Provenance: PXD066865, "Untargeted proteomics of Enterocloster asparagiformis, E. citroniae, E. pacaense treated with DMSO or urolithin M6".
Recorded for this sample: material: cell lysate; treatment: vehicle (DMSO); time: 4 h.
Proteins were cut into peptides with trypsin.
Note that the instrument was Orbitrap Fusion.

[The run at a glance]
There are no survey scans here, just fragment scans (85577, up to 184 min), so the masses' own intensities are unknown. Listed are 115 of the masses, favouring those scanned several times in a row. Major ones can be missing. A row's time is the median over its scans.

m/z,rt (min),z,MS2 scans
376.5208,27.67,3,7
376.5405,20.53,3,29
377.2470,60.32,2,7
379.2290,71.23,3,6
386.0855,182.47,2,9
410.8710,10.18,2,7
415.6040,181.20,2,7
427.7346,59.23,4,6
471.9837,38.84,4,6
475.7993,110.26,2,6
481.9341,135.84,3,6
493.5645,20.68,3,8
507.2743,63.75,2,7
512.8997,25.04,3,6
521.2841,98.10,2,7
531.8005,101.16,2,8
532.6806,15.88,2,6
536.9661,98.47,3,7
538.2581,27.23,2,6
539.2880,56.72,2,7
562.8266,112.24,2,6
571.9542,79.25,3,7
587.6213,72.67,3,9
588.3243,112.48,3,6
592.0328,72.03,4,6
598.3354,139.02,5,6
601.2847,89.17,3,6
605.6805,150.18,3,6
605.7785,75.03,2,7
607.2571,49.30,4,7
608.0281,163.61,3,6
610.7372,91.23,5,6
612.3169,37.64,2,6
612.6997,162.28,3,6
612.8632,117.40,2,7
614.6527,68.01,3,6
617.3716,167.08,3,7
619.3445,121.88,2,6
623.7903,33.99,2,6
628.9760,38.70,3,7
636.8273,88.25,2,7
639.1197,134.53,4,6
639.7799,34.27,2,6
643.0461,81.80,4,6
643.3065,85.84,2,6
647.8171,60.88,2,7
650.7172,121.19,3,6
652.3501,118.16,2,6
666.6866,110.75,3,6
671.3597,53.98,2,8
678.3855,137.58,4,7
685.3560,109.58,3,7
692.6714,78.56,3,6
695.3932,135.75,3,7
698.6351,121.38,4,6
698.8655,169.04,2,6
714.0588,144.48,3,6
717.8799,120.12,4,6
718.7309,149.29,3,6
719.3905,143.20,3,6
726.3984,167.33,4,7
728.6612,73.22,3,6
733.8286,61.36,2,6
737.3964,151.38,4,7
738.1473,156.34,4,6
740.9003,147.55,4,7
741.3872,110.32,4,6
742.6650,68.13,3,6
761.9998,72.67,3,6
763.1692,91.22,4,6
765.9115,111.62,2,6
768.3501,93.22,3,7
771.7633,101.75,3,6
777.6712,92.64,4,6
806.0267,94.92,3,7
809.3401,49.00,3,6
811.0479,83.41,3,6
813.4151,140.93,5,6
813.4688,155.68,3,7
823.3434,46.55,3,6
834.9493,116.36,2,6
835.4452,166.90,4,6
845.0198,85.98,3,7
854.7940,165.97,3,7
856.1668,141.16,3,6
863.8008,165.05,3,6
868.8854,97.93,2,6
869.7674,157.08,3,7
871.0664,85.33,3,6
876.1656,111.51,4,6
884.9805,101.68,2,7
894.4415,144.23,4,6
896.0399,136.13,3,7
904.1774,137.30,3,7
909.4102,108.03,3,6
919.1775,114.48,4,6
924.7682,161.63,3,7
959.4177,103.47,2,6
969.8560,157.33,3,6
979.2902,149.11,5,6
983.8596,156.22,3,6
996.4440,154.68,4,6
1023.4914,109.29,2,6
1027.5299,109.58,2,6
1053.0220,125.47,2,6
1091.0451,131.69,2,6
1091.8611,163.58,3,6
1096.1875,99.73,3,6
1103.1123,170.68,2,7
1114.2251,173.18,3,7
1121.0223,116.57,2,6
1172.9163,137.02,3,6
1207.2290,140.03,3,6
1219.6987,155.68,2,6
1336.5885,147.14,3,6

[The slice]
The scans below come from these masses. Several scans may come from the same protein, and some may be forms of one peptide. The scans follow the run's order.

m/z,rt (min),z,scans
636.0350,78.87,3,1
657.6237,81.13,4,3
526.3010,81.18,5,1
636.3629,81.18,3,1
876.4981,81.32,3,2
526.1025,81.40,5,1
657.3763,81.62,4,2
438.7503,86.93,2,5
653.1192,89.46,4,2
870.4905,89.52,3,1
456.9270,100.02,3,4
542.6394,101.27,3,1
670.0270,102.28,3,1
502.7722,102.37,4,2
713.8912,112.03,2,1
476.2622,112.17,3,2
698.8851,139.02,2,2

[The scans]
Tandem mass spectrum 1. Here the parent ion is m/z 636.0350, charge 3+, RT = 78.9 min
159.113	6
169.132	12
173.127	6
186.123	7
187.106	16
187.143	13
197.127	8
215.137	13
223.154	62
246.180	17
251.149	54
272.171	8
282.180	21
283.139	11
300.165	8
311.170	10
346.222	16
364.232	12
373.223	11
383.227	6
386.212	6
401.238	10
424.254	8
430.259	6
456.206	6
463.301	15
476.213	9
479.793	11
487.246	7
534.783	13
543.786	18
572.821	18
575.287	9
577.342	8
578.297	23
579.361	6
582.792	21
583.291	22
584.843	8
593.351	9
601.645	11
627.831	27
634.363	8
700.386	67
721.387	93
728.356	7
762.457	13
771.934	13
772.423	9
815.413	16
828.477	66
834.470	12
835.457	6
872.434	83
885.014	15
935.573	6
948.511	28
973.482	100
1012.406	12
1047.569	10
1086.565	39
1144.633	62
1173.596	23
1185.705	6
Peptide: HILVNGKPVNIPSYQVK
Estimated confidence: very strong
From: Small ribosomal subunit protein uS4 (rpsD, A0A3E2V8H2, Enterocloster citroniae)
Fragment assignments:
246.180 → y2
721.387 → y6
834.470 → y7
948.511 → y8
1047.569 → y9
1144.633 → y10
572.821 → y10²⁺
771.934 → y14²⁺
828.477 → y15²⁺
885.014 → y16²⁺
251.149 → b2
364.232 → b3
463.301 → b4
577.342 → b5
634.363 → b6
762.457 → b7
430.259 → b8²⁺
479.793 → b9²⁺
1185.705 → b11
593.351 → b11²⁺
346.222 → b3-H2O
373.223 → b7-NH3²⁺
584.843 → b11-NH3²⁺
223.154 → a2
169.132 → internal PV-CO
186.123 → internal GK
197.127 → internal PV
300.165 → internal NGK
311.170 → internal PVN
424.254 → internal PVNI
476.213 → internal PSYQ

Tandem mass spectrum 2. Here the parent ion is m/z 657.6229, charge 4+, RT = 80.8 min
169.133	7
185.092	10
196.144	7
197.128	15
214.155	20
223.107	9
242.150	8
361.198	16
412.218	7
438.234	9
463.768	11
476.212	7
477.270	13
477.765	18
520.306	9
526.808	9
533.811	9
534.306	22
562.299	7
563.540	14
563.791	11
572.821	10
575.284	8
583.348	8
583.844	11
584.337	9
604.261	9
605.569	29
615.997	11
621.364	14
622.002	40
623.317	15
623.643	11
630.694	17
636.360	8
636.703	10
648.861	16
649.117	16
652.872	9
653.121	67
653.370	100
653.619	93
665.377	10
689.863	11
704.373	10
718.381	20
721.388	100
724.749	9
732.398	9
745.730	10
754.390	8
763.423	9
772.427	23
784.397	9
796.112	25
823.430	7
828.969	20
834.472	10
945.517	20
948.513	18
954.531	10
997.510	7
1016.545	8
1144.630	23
Compared with scan 1, the neutral mass is about 721.38 Da heavier. The peaks in common include that scan's y7, y8, y10 and y10²⁺.
Peptide: QIVDHKHILVN(deam)GKPVNIPSYQVK
Estimated confidence: strong
From: Small ribosomal subunit protein uS4 (rpsD, A0A3E2V8H2, Enterocloster citroniae)
Fragment assignments:
834.472 → y7
948.513 → y8
1144.630 → y10
572.821 → y10²⁺
665.377 → y12²⁺
772.427 → y14²⁺
828.969 → y15²⁺
724.749 → y19³⁺
796.112 → y21³⁺
242.150 → b2
721.388 → b6
361.198 → b6²⁺
636.360 → b17³⁺
763.423 → y14-H2O²⁺
438.234 → b4-H2O
575.284 → b5-H2O
704.373 → b6-NH3
477.270 → b8-H2O²⁺
477.765 → b8-NH3²⁺
533.811 → b9-H2O²⁺
534.306 → b9-NH3²⁺
583.348 → b10-H2O²⁺
583.844 → b10-NH3²⁺
214.155 → a2
653.121 → p-H2O⁴⁺
653.370 → p-NH3⁴⁺
169.133 → internal PV-CO
185.092 → internal PS
197.128 → internal PV
412.218 → internal NIPS
476.212 → internal PSYQ
653.619 → p-NH3⁴⁺+i

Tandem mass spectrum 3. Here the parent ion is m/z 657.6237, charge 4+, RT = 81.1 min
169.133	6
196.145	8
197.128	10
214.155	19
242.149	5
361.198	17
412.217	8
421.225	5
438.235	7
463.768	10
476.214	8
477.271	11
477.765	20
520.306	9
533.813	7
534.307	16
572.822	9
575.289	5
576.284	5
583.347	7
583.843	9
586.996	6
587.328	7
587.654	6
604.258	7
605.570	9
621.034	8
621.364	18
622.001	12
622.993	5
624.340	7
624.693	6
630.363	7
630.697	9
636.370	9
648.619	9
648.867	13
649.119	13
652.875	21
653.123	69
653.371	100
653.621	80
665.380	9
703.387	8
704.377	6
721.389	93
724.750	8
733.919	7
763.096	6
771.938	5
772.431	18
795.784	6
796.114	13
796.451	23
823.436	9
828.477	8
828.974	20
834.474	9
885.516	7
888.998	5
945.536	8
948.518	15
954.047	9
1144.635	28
The same precursor as scan 2 and at about the same time. The peaks in common include scan 2's y8, y10, y10²⁺, y12²⁺, y14²⁺, y15²⁺, y19³⁺ and y21³⁺.
Peptide: QIVDHKHILVN(deam)GKPVNIPSYQVK
Estimated confidence: strong
From: Small ribosomal subunit protein uS4 (rpsD, A0A3E2V8H2, Enterocloster citroniae)
Fragment assignments:
624.340 → y5
834.474 → y7
948.518 → y8
1144.635 → y10
572.822 → y10²⁺
665.380 → y12²⁺
772.431 → y14²⁺
828.974 → y15²⁺
885.516 → y16²⁺
724.750 → y19³⁺
763.096 → y20³⁺
796.114 → y21³⁺
242.149 → b2
721.389 → b6
361.198 → b6²⁺
954.047 → b17²⁺
636.370 → b17³⁺
438.235 → b4-H2O
575.289 → b5-H2O
576.284 → b5-NH3
703.387 → b6-H2O
704.377 → b6-NH3
421.225 → b7-NH3²⁺
477.271 → b8-H2O²⁺
477.765 → b8-NH3²⁺
533.813 → b9-H2O²⁺
534.307 → b9-NH3²⁺
583.347 → b10-H2O²⁺
583.843 → b10-NH3²⁺
733.919 → b13-NH3²⁺
888.998 → b16-NH3²⁺
945.536 → b17-NH3²⁺
214.155 → a2
653.123 → p-H2O⁴⁺
653.371 → p-NH3⁴⁺
169.133 → internal PV-CO
197.128 → internal PV
412.217 → internal NIPS
476.214 → internal PSYQ
653.621 → p-NH3⁴⁺+i
796.451 → y21³⁺+i

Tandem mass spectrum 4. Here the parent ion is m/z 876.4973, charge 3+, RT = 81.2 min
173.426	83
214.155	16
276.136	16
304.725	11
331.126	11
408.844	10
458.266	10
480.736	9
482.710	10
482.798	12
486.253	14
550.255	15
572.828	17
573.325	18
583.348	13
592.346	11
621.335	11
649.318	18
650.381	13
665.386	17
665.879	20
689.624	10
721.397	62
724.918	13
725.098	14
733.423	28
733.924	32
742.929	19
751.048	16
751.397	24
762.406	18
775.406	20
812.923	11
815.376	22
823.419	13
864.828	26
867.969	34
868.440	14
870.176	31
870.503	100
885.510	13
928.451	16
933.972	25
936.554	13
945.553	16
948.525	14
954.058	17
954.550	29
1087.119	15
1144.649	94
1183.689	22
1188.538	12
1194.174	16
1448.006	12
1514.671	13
The same neutral mass as scan 3, in a different charge state and at about the same time. Shared peaks include scan 3's b6, b17²⁺, y8, y10, y10²⁺, y12²⁺ and y16²⁺.
Peptide: QIVDHKHILVN(deam)GKPVNIPSYQVK
Estimated confidence: moderate
Competing matches: QIVDHKHILVNGKPVNIPSYQVK isolated at M+1 (very weak)
From: Small ribosomal subunit protein uS4 (rpsD, A0A3E2V8H2, Enterocloster citroniae)
Fragment assignments (top candidate):
948.525 → y8
1144.649 → y10
572.828 → y10²⁺
665.386 → y12²⁺
885.510 → y16²⁺
721.397 → b6
1183.689 → b10
592.346 → b10²⁺
954.058 → b17²⁺
583.348 → b10-H2O²⁺
733.423 → b13-H2O²⁺
733.924 → b13-NH3²⁺
945.553 → b17-NH3²⁺
214.155 → a2
870.503 → p-H2O³⁺
573.325 → y10²⁺+i

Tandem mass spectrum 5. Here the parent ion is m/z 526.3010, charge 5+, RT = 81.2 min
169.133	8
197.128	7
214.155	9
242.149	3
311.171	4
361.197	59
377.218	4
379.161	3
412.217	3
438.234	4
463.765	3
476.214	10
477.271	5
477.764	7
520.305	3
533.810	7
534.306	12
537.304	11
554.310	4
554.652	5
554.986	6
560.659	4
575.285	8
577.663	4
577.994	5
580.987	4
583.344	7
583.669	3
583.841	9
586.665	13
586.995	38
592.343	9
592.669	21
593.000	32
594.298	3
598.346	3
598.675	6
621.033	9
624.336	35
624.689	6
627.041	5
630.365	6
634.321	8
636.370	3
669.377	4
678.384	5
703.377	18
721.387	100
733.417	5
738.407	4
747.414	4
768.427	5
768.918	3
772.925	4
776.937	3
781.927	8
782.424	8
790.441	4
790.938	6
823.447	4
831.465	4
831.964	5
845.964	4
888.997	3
Same neutral mass as scan 3, at another charge and at about the same time. Recurring here: that scan's b2, b6, b6²⁺, b17³⁺ and y5.
Peptide: QIVDHKHILVN(deam)GKPVNIPSYQVK
Estimated confidence: weak
Competing matches: QIVDHKHILVNGKPVNIPSYQVK isolated at M+1 (very weak); QIVDHKHILVNGKPVN(deam)IPSYQVK (very weak)
From: Small ribosomal subunit protein uS4 (rpsD, A0A3E2V8H2, Enterocloster citroniae), if the peptide is right
Fragment assignments (top candidate):
537.304 → y4
624.336 → y5
242.149 → b2
721.387 → b6
361.197 → b6²⁺
592.343 → b10²⁺
678.384 → b12²⁺
790.938 → b14²⁺
560.659 → b15³⁺
598.675 → b16³⁺
636.370 → b17³⁺
438.234 → b4-H2O
575.285 → b5-H2O
703.377 → b6-H2O
477.271 → b8-H2O²⁺
477.764 → b8-NH3²⁺
533.810 → b9-H2O²⁺
534.306 → b9-NH3²⁺
583.344 → b10-H2O²⁺
583.841 → b10-NH3²⁺
669.377 → b12-H2O²⁺
733.417 → b13-H2O²⁺
782.424 → b14-NH3²⁺
831.465 → b15-H2O²⁺
831.964 → b15-NH3²⁺
888.997 → b16-NH3²⁺
214.155 → a2
169.133 → internal PV-CO
197.128 → internal PV
311.171 → internal PVN
379.161 → internal SYQ
412.217 → internal NIPS
476.214 → internal PSYQ

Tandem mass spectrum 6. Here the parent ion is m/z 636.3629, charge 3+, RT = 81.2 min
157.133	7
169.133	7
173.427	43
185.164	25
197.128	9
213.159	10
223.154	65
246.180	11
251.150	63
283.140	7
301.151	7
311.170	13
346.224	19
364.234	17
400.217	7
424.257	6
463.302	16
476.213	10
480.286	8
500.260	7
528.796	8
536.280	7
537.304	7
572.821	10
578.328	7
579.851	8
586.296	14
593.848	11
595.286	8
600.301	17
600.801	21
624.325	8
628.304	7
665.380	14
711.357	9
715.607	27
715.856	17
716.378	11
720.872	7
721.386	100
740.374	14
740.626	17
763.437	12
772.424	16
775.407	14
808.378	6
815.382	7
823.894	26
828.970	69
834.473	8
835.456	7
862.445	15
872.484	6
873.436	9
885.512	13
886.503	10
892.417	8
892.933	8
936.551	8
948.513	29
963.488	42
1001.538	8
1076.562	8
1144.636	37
Against scan 1, the neutral mass is about 0.98 Da heavier. The peaks in common include that scan's b3, b4, y2, y6, y7, y8, y10 and y10²⁺. Moved by the same mass, divided by the ion's charge: that scan's b5 to 578.328, b7 to 763.437, b9²⁺ to 480.286, b11²⁺ to 593.848, y14²⁺ to 772.424.
Peptide: HILVN(deam)GKPVNIPSYQVK
Estimated confidence: very strong
From: Small ribosomal subunit protein uS4 (rpsD, A0A3E2V8H2, Enterocloster citroniae)
Fragment assignments:
246.180 → y2
537.304 → y4
721.386 → y6
834.473 → y7
948.513 → y8
1144.636 → y10
572.821 → y10²⁺
665.380 → y12²⁺
772.424 → y14²⁺
828.970 → y15²⁺
885.512 → y16²⁺
251.150 → b2
364.234 → b3
463.302 → b4
578.328 → b5
763.437 → b7
480.286 → b9²⁺
593.848 → b11²⁺
346.224 → b3-H2O
528.796 → b10-NH3²⁺
872.484 → b16-NH3²⁺
223.154 → a2
169.133 → internal PV-CO
185.164 → internal LV-CO
197.128 → internal PV
213.159 → internal LV
301.151 → internal N(deam)GK
311.170 → internal PVN
400.217 → internal VN(deam)GK
424.257 → internal PVNI
476.213 → internal PSYQ

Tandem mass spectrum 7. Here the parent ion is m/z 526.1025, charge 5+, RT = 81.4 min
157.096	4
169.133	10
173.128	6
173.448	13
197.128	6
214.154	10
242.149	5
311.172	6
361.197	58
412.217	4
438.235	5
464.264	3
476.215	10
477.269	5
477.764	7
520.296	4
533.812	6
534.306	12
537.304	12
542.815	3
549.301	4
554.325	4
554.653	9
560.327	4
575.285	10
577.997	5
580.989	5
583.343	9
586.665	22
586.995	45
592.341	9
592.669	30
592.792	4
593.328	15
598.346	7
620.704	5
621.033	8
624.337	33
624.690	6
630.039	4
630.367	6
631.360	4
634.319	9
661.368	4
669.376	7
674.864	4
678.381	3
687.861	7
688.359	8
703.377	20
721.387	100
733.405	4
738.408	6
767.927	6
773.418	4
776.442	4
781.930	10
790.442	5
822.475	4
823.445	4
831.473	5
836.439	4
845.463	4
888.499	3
Relative to scan 2, this peptide measures about 0.99 Da lighter. Recurring here: that scan's b2, b6 and b6²⁺.
Peptide: QIVDHKHILVNGKPVNIPSYQVK
Estimated confidence: strong
From: Small ribosomal subunit protein uS4 (rpsD, A0A3E2V8H2, Enterocloster citroniae)
Fragment assignments:
537.304 → y4
624.337 → y5
242.149 → b2
721.387 → b6
361.197 → b6²⁺
542.815 → b9²⁺
592.341 → b10²⁺
790.442 → b14²⁺
560.327 → b15³⁺
598.346 → b16³⁺
438.235 → b4-H2O
575.285 → b5-H2O
703.377 → b6-H2O
477.269 → b8-H2O²⁺
477.764 → b8-NH3²⁺
533.812 → b9-H2O²⁺
534.306 → b9-NH3²⁺
583.343 → b10-H2O²⁺
669.376 → b12-NH3²⁺
733.405 → b13-NH3²⁺
781.930 → b14-NH3²⁺
831.473 → b15-NH3²⁺
888.499 → b16-NH3²⁺
214.154 → a2
169.133 → internal PV-CO
197.128 → internal PV
311.172 → internal PVN
412.217 → internal NIPS
476.215 → internal PSYQ

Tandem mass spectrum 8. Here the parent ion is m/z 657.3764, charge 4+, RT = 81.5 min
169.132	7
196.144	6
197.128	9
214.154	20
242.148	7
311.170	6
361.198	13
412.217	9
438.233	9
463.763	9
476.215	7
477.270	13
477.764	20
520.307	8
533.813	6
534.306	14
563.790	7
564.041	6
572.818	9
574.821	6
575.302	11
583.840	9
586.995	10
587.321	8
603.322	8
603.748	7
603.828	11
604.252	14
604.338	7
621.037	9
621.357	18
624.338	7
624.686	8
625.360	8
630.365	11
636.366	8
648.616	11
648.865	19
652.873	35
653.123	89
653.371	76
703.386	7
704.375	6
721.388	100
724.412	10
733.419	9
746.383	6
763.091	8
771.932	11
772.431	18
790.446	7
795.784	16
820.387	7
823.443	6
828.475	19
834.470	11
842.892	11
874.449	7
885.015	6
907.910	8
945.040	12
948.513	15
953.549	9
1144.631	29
Same neutral mass as scan 7, at another charge and at about the same time. Recurring here: that scan's b2, b6, b6²⁺, b14²⁺ and y5.
Peptide: QIVDHKHILVNGKPVNIPSYQVK
Estimated confidence: very strong
From: Small ribosomal subunit protein uS4 (rpsD, A0A3E2V8H2, Enterocloster citroniae)
Fragment assignments:
624.338 → y5
834.470 → y7
948.513 → y8
1144.631 → y10
572.818 → y10²⁺
771.932 → y14²⁺
828.475 → y15²⁺
885.015 → y16²⁺
724.412 → y19³⁺
795.784 → y21³⁺
625.360 → y22⁴⁺
242.148 → b2
721.388 → b6
361.198 → b6²⁺
790.446 → b14²⁺
953.549 → b17²⁺
438.233 → b4-H2O
703.386 → b6-H2O
704.375 → b6-NH3
477.270 → b8-H2O²⁺
477.764 → b8-NH3²⁺
533.813 → b9-H2O²⁺
534.306 → b9-NH3²⁺
583.840 → b10-NH3²⁺
733.419 → b13-NH3²⁺
945.040 → b17-NH3²⁺
214.154 → a2
652.873 → p-H2O⁴⁺
653.123 → p-NH3⁴⁺
169.132 → internal PV-CO
197.128 → internal PV
311.170 → internal PVN
412.217 → internal NIPS
476.215 → internal PSYQ
653.371 → p-NH3⁴⁺+i
772.431 → y14²⁺+i

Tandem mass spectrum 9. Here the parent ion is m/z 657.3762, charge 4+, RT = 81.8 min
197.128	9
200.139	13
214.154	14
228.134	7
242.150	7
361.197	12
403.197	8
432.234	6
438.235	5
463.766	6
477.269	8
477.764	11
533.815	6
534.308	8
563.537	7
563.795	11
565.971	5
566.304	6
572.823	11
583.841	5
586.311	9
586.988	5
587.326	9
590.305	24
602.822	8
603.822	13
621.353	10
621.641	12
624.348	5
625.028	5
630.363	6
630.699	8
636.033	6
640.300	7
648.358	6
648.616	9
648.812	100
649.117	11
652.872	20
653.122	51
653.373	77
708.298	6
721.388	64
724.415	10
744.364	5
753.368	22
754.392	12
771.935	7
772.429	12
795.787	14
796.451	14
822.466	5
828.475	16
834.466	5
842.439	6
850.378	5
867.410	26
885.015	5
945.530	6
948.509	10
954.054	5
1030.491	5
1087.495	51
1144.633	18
The same neutral mass as scan 7, in a different charge state and at about the same time. The peaks in common include that scan's b2, b6 and b6²⁺.
Peptide: QIVDHKHILVNGKPVNIPSYQVK
Estimated confidence: strong
From: Small ribosomal subunit protein uS4 (rpsD, A0A3E2V8H2, Enterocloster citroniae)
Fragment assignments:
834.466 → y7
948.509 → y8
1144.633 → y10
572.823 → y10²⁺
771.935 → y14²⁺
828.475 → y15²⁺
885.015 → y16²⁺
724.415 → y19³⁺
795.787 → y21³⁺
242.150 → b2
721.388 → b6
361.197 → b6²⁺
636.033 → b17³⁺
438.235 → b4-H2O
477.269 → b8-H2O²⁺
477.764 → b8-NH3²⁺
533.815 → b9-H2O²⁺
534.308 → b9-NH3²⁺
583.841 → b10-NH3²⁺
214.154 → a2
652.872 → p-H2O⁴⁺
653.122 → p-NH3⁴⁺
653.373 → p-NH3⁴⁺+i

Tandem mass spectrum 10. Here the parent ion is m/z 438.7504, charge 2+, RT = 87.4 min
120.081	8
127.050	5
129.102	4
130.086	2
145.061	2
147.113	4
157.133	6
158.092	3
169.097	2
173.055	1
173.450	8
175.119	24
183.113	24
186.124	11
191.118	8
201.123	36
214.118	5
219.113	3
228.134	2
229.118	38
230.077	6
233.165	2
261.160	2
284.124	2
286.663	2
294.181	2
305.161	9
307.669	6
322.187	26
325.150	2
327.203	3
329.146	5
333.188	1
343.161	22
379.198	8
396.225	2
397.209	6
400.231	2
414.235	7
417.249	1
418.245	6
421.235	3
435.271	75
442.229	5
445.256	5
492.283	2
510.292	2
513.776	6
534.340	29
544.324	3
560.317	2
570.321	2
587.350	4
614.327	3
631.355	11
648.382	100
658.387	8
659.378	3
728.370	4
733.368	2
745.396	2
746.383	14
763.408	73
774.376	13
Peptide: LDNVLFR
Estimated confidence: very strong
From: Small ribosomal subunit protein uS4 (rpsD, A0A3E2V8H2, Enterocloster citroniae)
Fragment assignments:
175.119 → y1
322.187 → y2
435.271 → y3
534.340 → y4
648.382 → y5
763.408 → y6
229.118 → b2
343.161 → b3
442.229 → b4
158.092 → y1-NH3
305.161 → y2-NH3
418.245 → y3-NH3
631.355 → y5-NH3
745.396 → y6-H2O
746.383 → y6-NH3
325.150 → b3-H2O
201.123 → a2
414.235 → a4
186.124 → internal NV-CO
214.118 → internal NV
230.077 → internal DN
233.165 → internal LF-CO
261.160 → internal LF
327.203 → internal NVL
329.146 → internal DNV
120.081 → imm F

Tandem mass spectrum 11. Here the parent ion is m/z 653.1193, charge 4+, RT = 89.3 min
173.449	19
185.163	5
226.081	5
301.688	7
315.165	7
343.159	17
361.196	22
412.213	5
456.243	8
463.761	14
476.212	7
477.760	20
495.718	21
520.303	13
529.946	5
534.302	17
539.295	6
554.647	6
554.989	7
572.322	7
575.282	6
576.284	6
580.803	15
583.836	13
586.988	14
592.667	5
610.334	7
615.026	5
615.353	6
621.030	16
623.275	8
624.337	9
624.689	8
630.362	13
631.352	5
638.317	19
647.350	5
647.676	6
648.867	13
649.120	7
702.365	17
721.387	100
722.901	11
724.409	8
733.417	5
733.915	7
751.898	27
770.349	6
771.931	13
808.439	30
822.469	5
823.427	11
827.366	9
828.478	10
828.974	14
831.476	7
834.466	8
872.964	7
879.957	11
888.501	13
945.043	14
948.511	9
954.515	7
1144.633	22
Compared with scan 9, this peptide measures about 17.03 Da lighter. Recurring here: scan 9's y7, y8, y10, y14²⁺, y15²⁺ and y19³⁺. Shifted by that mass, divided by the ion's charge: scan 9's b17³⁺ to 630.362.
Peptide: (pyro)-QIVDHKHILVNGKPVNIPSYQVK
Estimated confidence: strong
From: Small ribosomal subunit protein uS4 (rpsD, A0A3E2V8H2, Enterocloster citroniae)
Fragment assignments:
624.337 → y5
721.387 → y6
361.196 → y6²⁺
834.466 → y7
948.511 → y8
1144.633 → y10
771.931 → y14²⁺
828.478 → y15²⁺
724.409 → y19³⁺
572.322 → y20⁴⁺
576.284 → b5
954.515 → b8
477.760 → b8²⁺
534.302 → b9²⁺
583.836 → b10²⁺
733.417 → b13²⁺
831.476 → b15²⁺
554.647 → b15³⁺
888.501 → b16²⁺
592.667 → b16³⁺
945.043 → b17²⁺
630.362 → b17³⁺
823.427 → b7-H2O
412.213 → b7-H2O²⁺
822.469 → b15-H2O²⁺
648.867 → p-NH3⁴⁺
476.212 → internal PSYQ
575.282 → internal PSYQV
649.120 → p-NH3⁴⁺+i
733.915 → b13²⁺+i
828.974 → y15²⁺+i

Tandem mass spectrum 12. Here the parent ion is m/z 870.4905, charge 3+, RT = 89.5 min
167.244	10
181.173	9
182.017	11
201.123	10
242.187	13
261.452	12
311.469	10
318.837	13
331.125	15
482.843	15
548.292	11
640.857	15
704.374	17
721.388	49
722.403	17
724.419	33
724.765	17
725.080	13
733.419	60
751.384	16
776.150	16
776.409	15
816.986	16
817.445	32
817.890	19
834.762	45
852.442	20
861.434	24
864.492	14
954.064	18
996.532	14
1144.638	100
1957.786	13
The same neutral mass as scan 11, at another charge and at about the same time. Recurring here: that scan's b13²⁺, y6 and y10.
Peptide: (pyro)-QIVDHKHILVNGKPVNIPSYQVK
Estimated confidence: weak
From: Small ribosomal subunit protein uS4 (rpsD, A0A3E2V8H2, Enterocloster citroniae), if the peptide is right
Fragment assignments:
721.388 → y6
1144.638 → y10
722.403 → y13²⁺
704.374 → b6
640.857 → b11²⁺
733.419 → b13²⁺
817.445 → y7-NH3
724.419 → b13-H2O²⁺
864.492 → p-H2O³⁺

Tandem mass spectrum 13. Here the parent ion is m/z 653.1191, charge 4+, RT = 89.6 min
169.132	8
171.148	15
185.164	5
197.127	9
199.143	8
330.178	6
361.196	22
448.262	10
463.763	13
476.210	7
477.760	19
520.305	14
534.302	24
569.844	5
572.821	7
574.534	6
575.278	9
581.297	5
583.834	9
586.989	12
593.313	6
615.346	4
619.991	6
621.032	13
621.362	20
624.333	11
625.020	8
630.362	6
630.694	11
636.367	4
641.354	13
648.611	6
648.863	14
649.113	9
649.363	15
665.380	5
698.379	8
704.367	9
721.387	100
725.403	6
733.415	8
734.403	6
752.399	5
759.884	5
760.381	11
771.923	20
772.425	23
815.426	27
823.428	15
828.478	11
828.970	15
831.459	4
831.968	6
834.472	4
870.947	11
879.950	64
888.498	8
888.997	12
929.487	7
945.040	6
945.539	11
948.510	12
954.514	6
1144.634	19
The same precursor as scan 11 and at about the same time. The peaks in common include scan 11's b17³⁺, y5, y6, y6²⁺, y7, y8, y10 and y15²⁺.
Peptide: (pyro)-QIVDHKHILVNGKPVNIPSYQVK
Estimated confidence: strong
From: Small ribosomal subunit protein uS4 (rpsD, A0A3E2V8H2, Enterocloster citroniae)
Fragment assignments:
624.333 → y5
721.387 → y6
361.196 → y6²⁺
834.472 → y7
948.510 → y8
1144.634 → y10
572.821 → y10²⁺
665.380 → y12²⁺
828.478 → y15²⁺
704.367 → b6
954.514 → b8
477.760 → b8²⁺
534.302 → b9²⁺
583.834 → b10²⁺
733.415 → b13²⁺
888.498 → b16²⁺
945.040 → b17²⁺
630.362 → b17³⁺
197.127 → a2
648.611 → p-H2O⁴⁺
648.863 → p-NH3⁴⁺
476.210 → internal PSYQ
575.278 → internal PSYQV
630.694 → b17³⁺+i
649.113 → p-NH3⁴⁺+i
649.363 → p-NH3⁴⁺+2i
888.997 → b16²⁺+i
945.539 → b17²⁺+i

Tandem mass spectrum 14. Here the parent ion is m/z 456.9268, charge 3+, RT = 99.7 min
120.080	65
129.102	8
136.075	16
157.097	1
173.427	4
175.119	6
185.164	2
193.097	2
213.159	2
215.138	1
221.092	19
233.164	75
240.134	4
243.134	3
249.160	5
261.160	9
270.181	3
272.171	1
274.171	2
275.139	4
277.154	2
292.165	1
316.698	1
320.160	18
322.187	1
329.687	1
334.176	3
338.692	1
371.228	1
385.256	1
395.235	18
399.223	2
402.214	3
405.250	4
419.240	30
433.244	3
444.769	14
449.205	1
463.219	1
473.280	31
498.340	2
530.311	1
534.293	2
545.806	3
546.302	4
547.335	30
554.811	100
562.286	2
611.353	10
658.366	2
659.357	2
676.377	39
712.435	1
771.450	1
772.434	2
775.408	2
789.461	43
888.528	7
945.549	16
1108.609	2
Peptide: FIYGVLEKPFR
Estimated confidence: very strong
From: Small ribosomal subunit protein uS4 (rpsD, A0A3E2V8H2, Enterocloster citroniae)
Fragment assignments:
175.119 → y1
322.187 → y2
419.240 → y3
547.335 → y4
274.171 → y4²⁺
676.377 → y5
338.692 → y5²⁺
789.461 → y6
395.235 → y6²⁺
888.528 → y7
444.769 → y7²⁺
945.549 → y8
473.280 → y8²⁺
1108.609 → y9
554.811 → y9²⁺
611.353 → y10²⁺
261.160 → b2
402.214 → y3-NH3
530.311 → y4-NH3
658.366 → y5-H2O
659.357 → y5-NH3
329.687 → y5-H2O²⁺
771.450 → y6-H2O
772.434 → y6-NH3
545.806 → y9-H2O²⁺
546.302 → y9-NH3²⁺
233.164 → a2
129.102 → internal GV-CO
157.097 → internal GV
185.164 → internal VL-CO
193.097 → internal YG-CO
213.159 → internal VL
215.138 → internal LE-CO
221.092 → internal YG
243.134 → internal LE
249.160 → internal IY-CO
270.181 → internal GVL
277.154 → internal IY
320.160 → internal YGV
334.176 → internal IYG
371.228 → internal LEK
399.223 → internal GVLE
433.244 → internal IYGV
120.080 → imm F
136.075 → imm Y

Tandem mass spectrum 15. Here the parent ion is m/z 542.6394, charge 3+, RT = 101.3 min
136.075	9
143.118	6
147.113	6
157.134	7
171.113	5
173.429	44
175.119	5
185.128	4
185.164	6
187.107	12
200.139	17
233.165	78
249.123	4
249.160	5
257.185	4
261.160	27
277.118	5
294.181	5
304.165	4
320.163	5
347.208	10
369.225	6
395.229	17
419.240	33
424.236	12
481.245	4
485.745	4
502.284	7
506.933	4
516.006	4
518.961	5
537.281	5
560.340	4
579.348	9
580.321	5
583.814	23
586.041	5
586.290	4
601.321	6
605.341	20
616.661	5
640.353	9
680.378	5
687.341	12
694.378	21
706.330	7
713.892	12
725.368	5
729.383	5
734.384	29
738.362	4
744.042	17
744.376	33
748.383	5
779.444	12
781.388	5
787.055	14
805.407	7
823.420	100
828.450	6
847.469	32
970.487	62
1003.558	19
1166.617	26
Peptide: AKFIYGVLEK(cm)PFR
Estimated confidence: moderate
From: Small ribosomal subunit protein uS4 (rpsD, A0A3E2V8H2, Enterocloster citroniae), if the peptide is right
Fragment assignments:
175.119 → y1
419.240 → y3
605.341 → y4
734.384 → y5
847.469 → y6
424.236 → y6²⁺
1003.558 → y8
502.284 → y8²⁺
1166.617 → y9
583.814 → y9²⁺
640.353 → y10²⁺
713.892 → y11²⁺
518.961 → y12³⁺
200.139 → b2
347.208 → b3
680.378 → b6
779.444 → b7
320.163 → internal YGV
481.245 → internal FIYG
136.075 → imm Y

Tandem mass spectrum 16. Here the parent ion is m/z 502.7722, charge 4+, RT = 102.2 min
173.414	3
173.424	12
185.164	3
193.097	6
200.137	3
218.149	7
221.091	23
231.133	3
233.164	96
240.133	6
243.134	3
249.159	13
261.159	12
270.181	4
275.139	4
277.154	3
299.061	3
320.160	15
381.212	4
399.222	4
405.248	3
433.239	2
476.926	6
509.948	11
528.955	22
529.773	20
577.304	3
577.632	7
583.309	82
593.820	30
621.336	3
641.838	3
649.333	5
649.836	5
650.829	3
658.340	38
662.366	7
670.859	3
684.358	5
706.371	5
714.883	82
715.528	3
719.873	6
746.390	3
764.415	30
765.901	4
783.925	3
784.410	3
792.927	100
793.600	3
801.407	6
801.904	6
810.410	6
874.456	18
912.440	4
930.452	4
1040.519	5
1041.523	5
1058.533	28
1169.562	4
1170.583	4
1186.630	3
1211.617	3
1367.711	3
Relative to scan 14, the neutral mass is about 639.30 Da heavier. Recurring here: scan 14's b2. Moved by the same mass, divided by the ion's charge: scan 14's y3 to 1058.533 (y8 here), y4 to 1186.630 (y9 here), y4²⁺ to 593.820 (y9²⁺ here), y5²⁺ to 658.340 (y10²⁺ here), y6²⁺ to 714.883 (y11²⁺ here).
Peptide: FIYGVLEKPFRNYYAK
Estimated confidence: very strong
From: Small ribosomal subunit protein uS4 (rpsD, A0A3E2V8H2, Enterocloster citroniae)
Fragment assignments:
218.149 → y2
381.212 → y3
1058.533 → y8
529.773 → y8²⁺
1186.630 → y9
593.820 → y9²⁺
658.340 → y10²⁺
714.883 → y11²⁺
476.926 → y11³⁺
764.415 → y12²⁺
509.948 → y12³⁺
792.927 → y13²⁺
528.955 → y13³⁺
874.456 → y14²⁺
583.309 → y14³⁺
261.159 → b2
200.137 → y2-H2O
649.333 → y10-H2O²⁺
706.371 → y11-NH3²⁺
783.925 → y13-H2O²⁺
784.410 → y13-NH3²⁺
233.164 → a2
193.097 → internal YG-CO
221.091 → internal YG
243.134 → internal LE
249.159 → internal IY-CO
270.181 → internal GVL
277.154 → internal IY
320.160 → internal YGV
399.222 → internal GVLE
649.836 → y10-H2O²⁺+i

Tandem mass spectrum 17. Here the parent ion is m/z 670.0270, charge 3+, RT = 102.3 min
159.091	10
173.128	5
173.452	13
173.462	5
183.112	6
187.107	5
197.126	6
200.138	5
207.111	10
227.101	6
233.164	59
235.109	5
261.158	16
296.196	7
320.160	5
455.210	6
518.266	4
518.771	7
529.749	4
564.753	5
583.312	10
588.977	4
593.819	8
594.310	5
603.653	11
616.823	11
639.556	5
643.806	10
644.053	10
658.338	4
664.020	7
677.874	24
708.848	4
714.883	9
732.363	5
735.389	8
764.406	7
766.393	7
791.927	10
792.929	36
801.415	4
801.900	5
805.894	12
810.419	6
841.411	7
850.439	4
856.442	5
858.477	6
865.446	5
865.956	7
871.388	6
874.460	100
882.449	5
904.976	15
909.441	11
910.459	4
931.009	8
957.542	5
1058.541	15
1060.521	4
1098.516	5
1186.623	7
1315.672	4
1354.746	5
Same neutral mass as scan 16, at another charge and at about the same time. The peaks in common include scan 16's y9, y9²⁺, y10²⁺, y11²⁺, y12²⁺, y13²⁺, y14²⁺ and y14³⁺.
Peptide: FIYGVLEKPFRNYYAK
Estimated confidence: very strong
From: Small ribosomal subunit protein uS4 (rpsD, A0A3E2V8H2, Enterocloster citroniae)
Fragment assignments:
1058.541 → y8
1186.623 → y9
593.819 → y9²⁺
1315.672 → y10
658.338 → y10²⁺
714.883 → y11²⁺
764.406 → y12²⁺
792.929 → y13²⁺
874.460 → y14²⁺
583.312 → y14³⁺
931.009 → y15²⁺
261.158 → b2
200.138 → y2-H2O
865.446 → y14-H2O²⁺
865.956 → y14-NH3²⁺
233.164 → a2
664.020 → p-H2O³⁺
207.111 → internal YA-CO
235.109 → internal YA
320.160 → internal YGV

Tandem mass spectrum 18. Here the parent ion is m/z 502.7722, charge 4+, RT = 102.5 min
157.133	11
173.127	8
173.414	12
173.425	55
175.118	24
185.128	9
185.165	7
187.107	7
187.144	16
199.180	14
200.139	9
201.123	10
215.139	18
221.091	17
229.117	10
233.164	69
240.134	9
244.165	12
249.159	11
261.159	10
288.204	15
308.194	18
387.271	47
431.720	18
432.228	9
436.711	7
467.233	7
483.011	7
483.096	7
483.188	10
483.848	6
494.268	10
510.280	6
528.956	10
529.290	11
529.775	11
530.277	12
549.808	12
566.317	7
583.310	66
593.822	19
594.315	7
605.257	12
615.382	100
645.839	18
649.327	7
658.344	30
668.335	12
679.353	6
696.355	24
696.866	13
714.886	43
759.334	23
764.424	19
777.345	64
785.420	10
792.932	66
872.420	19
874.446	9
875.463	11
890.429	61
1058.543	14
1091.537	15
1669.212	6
Same precursor as scan 16 and at about the same time. Recurring here: that scan's y8²⁺, y9²⁺, y10²⁺, y11²⁺, y12²⁺, y13²⁺, y13³⁺ and y14³⁺.
Peptide: FIYGVLEKPFRNYYAK
Estimated confidence: strong
From: Small ribosomal subunit protein uS4 (rpsD, A0A3E2V8H2, Enterocloster citroniae)
Fragment assignments:
1058.543 → y8
529.775 → y8²⁺
593.822 → y9²⁺
658.344 → y10²⁺
714.886 → y11²⁺
764.424 → y12²⁺
792.932 → y13²⁺
528.956 → y13³⁺
583.310 → y14³⁺
261.159 → b2
200.139 → y2-H2O
201.123 → y2-NH3
233.164 → a2
529.290 → y13³⁺+i
530.277 → y8²⁺+i

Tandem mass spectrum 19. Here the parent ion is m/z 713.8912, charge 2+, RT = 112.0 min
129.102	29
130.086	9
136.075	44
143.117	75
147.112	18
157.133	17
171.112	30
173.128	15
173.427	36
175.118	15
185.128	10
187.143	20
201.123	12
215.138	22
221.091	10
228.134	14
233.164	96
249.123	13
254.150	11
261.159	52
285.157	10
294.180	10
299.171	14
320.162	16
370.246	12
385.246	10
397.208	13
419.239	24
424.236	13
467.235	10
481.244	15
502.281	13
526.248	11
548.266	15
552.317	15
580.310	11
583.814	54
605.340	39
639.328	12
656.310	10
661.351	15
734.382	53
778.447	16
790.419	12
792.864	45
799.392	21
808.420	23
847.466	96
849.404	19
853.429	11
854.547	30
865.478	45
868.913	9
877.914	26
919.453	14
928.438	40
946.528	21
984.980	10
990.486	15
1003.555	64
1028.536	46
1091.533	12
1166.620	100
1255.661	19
Compared with scan 14, the neutral mass is about 58.01 Da heavier. Shared peaks include scan 14's b2, y1 and y3. Moved by the same mass, divided by the ion's charge: scan 14's y4 to 605.340, y5 to 734.382, y6 to 847.466, y6²⁺ to 424.236, y7 to 946.528.
Peptide: FIYGVLEK(cm)PFR
Estimated confidence: moderate
From: Small ribosomal subunit protein uS4 (rpsD, A0A3E2V8H2, Enterocloster citroniae), if the peptide is right
Fragment assignments:
175.118 → y1
419.239 → y3
605.340 → y4
734.382 → y5
847.466 → y6
424.236 → y6²⁺
946.528 → y7
1003.555 → y8
502.281 → y8²⁺
1166.620 → y9
583.814 → y9²⁺
261.159 → b2
481.244 → b4
580.310 → b5
233.164 → a2
552.317 → a5
221.091 → internal YG
320.162 → internal YGV
136.075 → imm Y

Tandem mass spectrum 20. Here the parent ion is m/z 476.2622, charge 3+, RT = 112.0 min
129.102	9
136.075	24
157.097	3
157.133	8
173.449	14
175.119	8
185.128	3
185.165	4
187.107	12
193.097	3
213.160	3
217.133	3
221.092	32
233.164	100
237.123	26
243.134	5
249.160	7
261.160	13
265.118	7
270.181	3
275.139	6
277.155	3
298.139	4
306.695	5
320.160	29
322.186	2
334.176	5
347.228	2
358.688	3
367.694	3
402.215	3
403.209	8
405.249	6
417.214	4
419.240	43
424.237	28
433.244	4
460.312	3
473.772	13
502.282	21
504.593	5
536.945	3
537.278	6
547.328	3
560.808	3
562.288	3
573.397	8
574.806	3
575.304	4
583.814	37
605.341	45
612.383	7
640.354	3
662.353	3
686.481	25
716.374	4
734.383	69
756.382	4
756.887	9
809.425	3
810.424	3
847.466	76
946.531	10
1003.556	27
Relative to scan 14, this peptide measures about 58.01 Da heavier. Recurring here: scan 14's b2, y1, y2 and y3. Shifted by that mass, divided by the ion's charge: scan 14's y4 to 605.341, y5 to 734.383, y5²⁺ to 367.694, y6 to 847.466, y6²⁺ to 424.237.
Peptide: FIYGVLEK(cm)PFR
Estimated confidence: moderate
From: Small ribosomal subunit protein uS4 (rpsD, A0A3E2V8H2, Enterocloster citroniae), if the peptide is right
Fragment assignments:
175.119 → y1
322.186 → y2
419.240 → y3
605.341 → y4
734.383 → y5
367.694 → y5²⁺
847.466 → y6
424.237 → y6²⁺
946.531 → y7
473.772 → y7²⁺
1003.556 → y8
502.282 → y8²⁺
583.814 → y9²⁺
640.354 → y10²⁺
261.160 → b2
402.215 → y3-NH3
716.374 → y5-H2O
358.688 → y5-H2O²⁺
574.806 → y9-H2O²⁺
575.304 → y9-NH3²⁺
233.164 → a2
129.102 → internal GV-CO
157.097 → internal GV
185.165 → internal VL-CO
193.097 → internal YG-CO
213.160 → internal VL
221.092 → internal YG
243.134 → internal LE
249.160 → internal IY-CO
270.181 → internal GVL
277.155 → internal IY
320.160 → internal YGV
334.176 → internal IYG
433.244 → internal IYGV
136.075 → imm Y

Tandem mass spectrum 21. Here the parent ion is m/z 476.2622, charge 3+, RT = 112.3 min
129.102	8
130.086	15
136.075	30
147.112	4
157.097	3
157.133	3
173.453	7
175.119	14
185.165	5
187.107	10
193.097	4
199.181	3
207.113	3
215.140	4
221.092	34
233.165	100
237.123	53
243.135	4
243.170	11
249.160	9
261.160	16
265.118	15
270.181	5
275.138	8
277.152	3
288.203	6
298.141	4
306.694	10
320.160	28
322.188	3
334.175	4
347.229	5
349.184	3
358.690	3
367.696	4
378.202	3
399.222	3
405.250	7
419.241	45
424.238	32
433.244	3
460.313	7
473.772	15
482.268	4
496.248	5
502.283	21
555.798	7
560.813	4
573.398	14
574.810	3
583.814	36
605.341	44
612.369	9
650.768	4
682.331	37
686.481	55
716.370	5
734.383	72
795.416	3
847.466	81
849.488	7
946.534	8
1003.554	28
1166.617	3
Relative to scan 14, the neutral mass is about 58.01 Da heavier. Recurring here: scan 14's b2, y1, y2 and y3. Moved by the same mass, divided by the ion's charge: scan 14's y4 to 605.341, y5 to 734.383, y5²⁺ to 367.696, y6 to 847.466, y6²⁺ to 424.238.
Peptide: FIYGVLEK(cm)PFR
Estimated confidence: moderate
From: Small ribosomal subunit protein uS4 (rpsD, A0A3E2V8H2, Enterocloster citroniae), if the peptide is right
Fragment assignments:
175.119 → y1
322.188 → y2
419.241 → y3
605.341 → y4
734.383 → y5
367.696 → y5²⁺
847.466 → y6
424.238 → y6²⁺
946.534 → y7
473.772 → y7²⁺
1003.554 → y8
502.283 → y8²⁺
1166.617 → y9
583.814 → y9²⁺
261.160 → b2
716.370 → y5-H2O
358.690 → y5-H2O²⁺
574.810 → y9-H2O²⁺
233.165 → a2
129.102 → internal GV-CO
157.097 → internal GV
193.097 → internal YG-CO
215.140 → internal LE-CO
221.092 → internal YG
243.135 → internal LE
249.160 → internal IY-CO
270.181 → internal GVL
277.152 → internal IY
320.160 → internal YGV
334.175 → internal IYG
399.222 → internal GVLE
433.244 → internal IYGV
136.075 → imm Y

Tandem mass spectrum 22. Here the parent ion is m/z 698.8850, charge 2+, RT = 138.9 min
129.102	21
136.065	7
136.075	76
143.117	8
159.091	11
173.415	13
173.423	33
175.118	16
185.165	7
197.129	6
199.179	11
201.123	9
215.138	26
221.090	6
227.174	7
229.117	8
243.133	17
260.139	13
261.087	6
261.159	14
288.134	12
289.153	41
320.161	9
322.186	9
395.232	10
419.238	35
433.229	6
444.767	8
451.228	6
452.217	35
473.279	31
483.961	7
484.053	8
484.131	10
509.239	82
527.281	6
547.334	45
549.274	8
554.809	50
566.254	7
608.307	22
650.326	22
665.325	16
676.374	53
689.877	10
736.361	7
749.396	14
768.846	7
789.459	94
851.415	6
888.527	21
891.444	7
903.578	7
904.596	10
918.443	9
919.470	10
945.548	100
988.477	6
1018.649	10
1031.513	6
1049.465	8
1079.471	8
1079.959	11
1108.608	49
Relative to scan 14, the neutral mass is about 28.00 Da heavier. The peaks in common include that scan's y6, y6²⁺, y7, y7²⁺, y8, y8²⁺, y9 and y9²⁺. Moved by the same mass: scan 14's b2 to 289.153.
Peptide: (fo)-FIYGVLEKPFR
Estimated confidence: strong
From: Small ribosomal subunit protein uS4 (rpsD, A0A3E2V8H2, Enterocloster citroniae)
Fragment assignments:
175.118 → y1
322.186 → y2
419.238 → y3
547.334 → y4
676.374 → y5
789.459 → y6
395.232 → y6²⁺
888.527 → y7
444.767 → y7²⁺
945.548 → y8
473.279 → y8²⁺
1108.608 → y9
554.809 → y9²⁺
289.153 → b2
452.217 → b3
509.239 → b4
608.307 → b5
261.159 → a2
689.877 → p-H2O²⁺
215.138 → internal LE-CO
221.090 → internal YG
243.133 → internal LE
320.161 → internal YGV
136.075 → imm Y

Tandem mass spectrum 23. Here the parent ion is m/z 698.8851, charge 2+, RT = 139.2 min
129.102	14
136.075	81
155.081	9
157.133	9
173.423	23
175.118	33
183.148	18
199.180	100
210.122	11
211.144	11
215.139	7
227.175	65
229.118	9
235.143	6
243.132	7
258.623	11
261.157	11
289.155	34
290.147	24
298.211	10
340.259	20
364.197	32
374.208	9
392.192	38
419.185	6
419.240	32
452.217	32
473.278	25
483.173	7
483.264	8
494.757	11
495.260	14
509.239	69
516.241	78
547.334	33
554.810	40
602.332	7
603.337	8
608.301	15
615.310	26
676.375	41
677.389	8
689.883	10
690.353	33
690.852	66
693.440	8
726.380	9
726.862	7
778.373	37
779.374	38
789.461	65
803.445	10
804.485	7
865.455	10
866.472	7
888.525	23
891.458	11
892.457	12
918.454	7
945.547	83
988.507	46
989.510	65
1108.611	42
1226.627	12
Same precursor as scan 22 and at about the same time. The peaks in common include scan 22's y4, y5, y6, y7, y8, y8²⁺, y9 and y9²⁺.
Peptide: (fo)-FIYGVLEKPFR
Estimated confidence: strong
From: Small ribosomal subunit protein uS4 (rpsD, A0A3E2V8H2, Enterocloster citroniae)
Fragment assignments:
175.118 → y1
419.240 → y3
547.334 → y4
676.375 → y5
789.461 → y6
888.525 → y7
945.547 → y8
473.278 → y8²⁺
1108.611 → y9
554.810 → y9²⁺
289.155 → b2
452.217 → b3
509.239 → b4
608.301 → b5
261.157 → a2
689.883 → p-H2O²⁺
215.139 → internal LE-CO
243.132 → internal LE
136.075 → imm Y

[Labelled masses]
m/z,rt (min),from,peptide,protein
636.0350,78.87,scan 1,HILVNGKPVNIPSYQVK,rpsD
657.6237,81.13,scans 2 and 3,QIVDHKHILVN(deam)GKPVNIPSYQVK,rpsD
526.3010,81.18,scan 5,QIVDHKHILVN(deam)GKPVNIPSYQVK (uncertain),"rpsD, if the peptide is right"
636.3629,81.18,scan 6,HILVN(deam)GKPVNIPSYQVK,rpsD
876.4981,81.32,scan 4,QIVDHKHILVN(deam)GKPVNIPSYQVK (uncertain),rpsD
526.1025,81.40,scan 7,QIVDHKHILVNGKPVNIPSYQVK,rpsD
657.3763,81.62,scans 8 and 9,QIVDHKHILVNGKPVNIPSYQVK,rpsD
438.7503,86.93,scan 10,LDNVLFR,rpsD
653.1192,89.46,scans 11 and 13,(pyro)-QIVDHKHILVNGKPVNIPSYQVK,rpsD
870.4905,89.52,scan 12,(pyro)-QIVDHKHILVNGKPVNIPSYQVK (uncertain),"rpsD, if the peptide is right"
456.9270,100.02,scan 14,FIYGVLEKPFR,rpsD
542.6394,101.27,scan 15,AKFIYGVLEK(cm)PFR (uncertain),"rpsD, if the peptide is right"
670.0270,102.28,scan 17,FIYGVLEKPFRNYYAK,rpsD
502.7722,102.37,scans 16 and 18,FIYGVLEKPFRNYYAK,rpsD
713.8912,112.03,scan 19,FIYGVLEK(cm)PFR (uncertain),"rpsD, if the peptide is right"
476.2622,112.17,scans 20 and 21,FIYGVLEK(cm)PFR (uncertain),"rpsD, if the peptide is right"
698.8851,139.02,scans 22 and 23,(fo)-FIYGVLEKPFR,rpsD

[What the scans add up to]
- Scans 1, 2, 3, 4, 6, 7, 8, 9, 10, 11, 13, 14, 16, 17, 18, 22 and 23: 5 peptides of Small ribosomal subunit protein uS4 (rpsD, A0A3E2V8H2, Enterocloster citroniae). These scans cover residues 54-69, 89-95 and 107-129 of its 197 residues. Scans 5, 12, 15, 19, 20 and 21 may belong here too.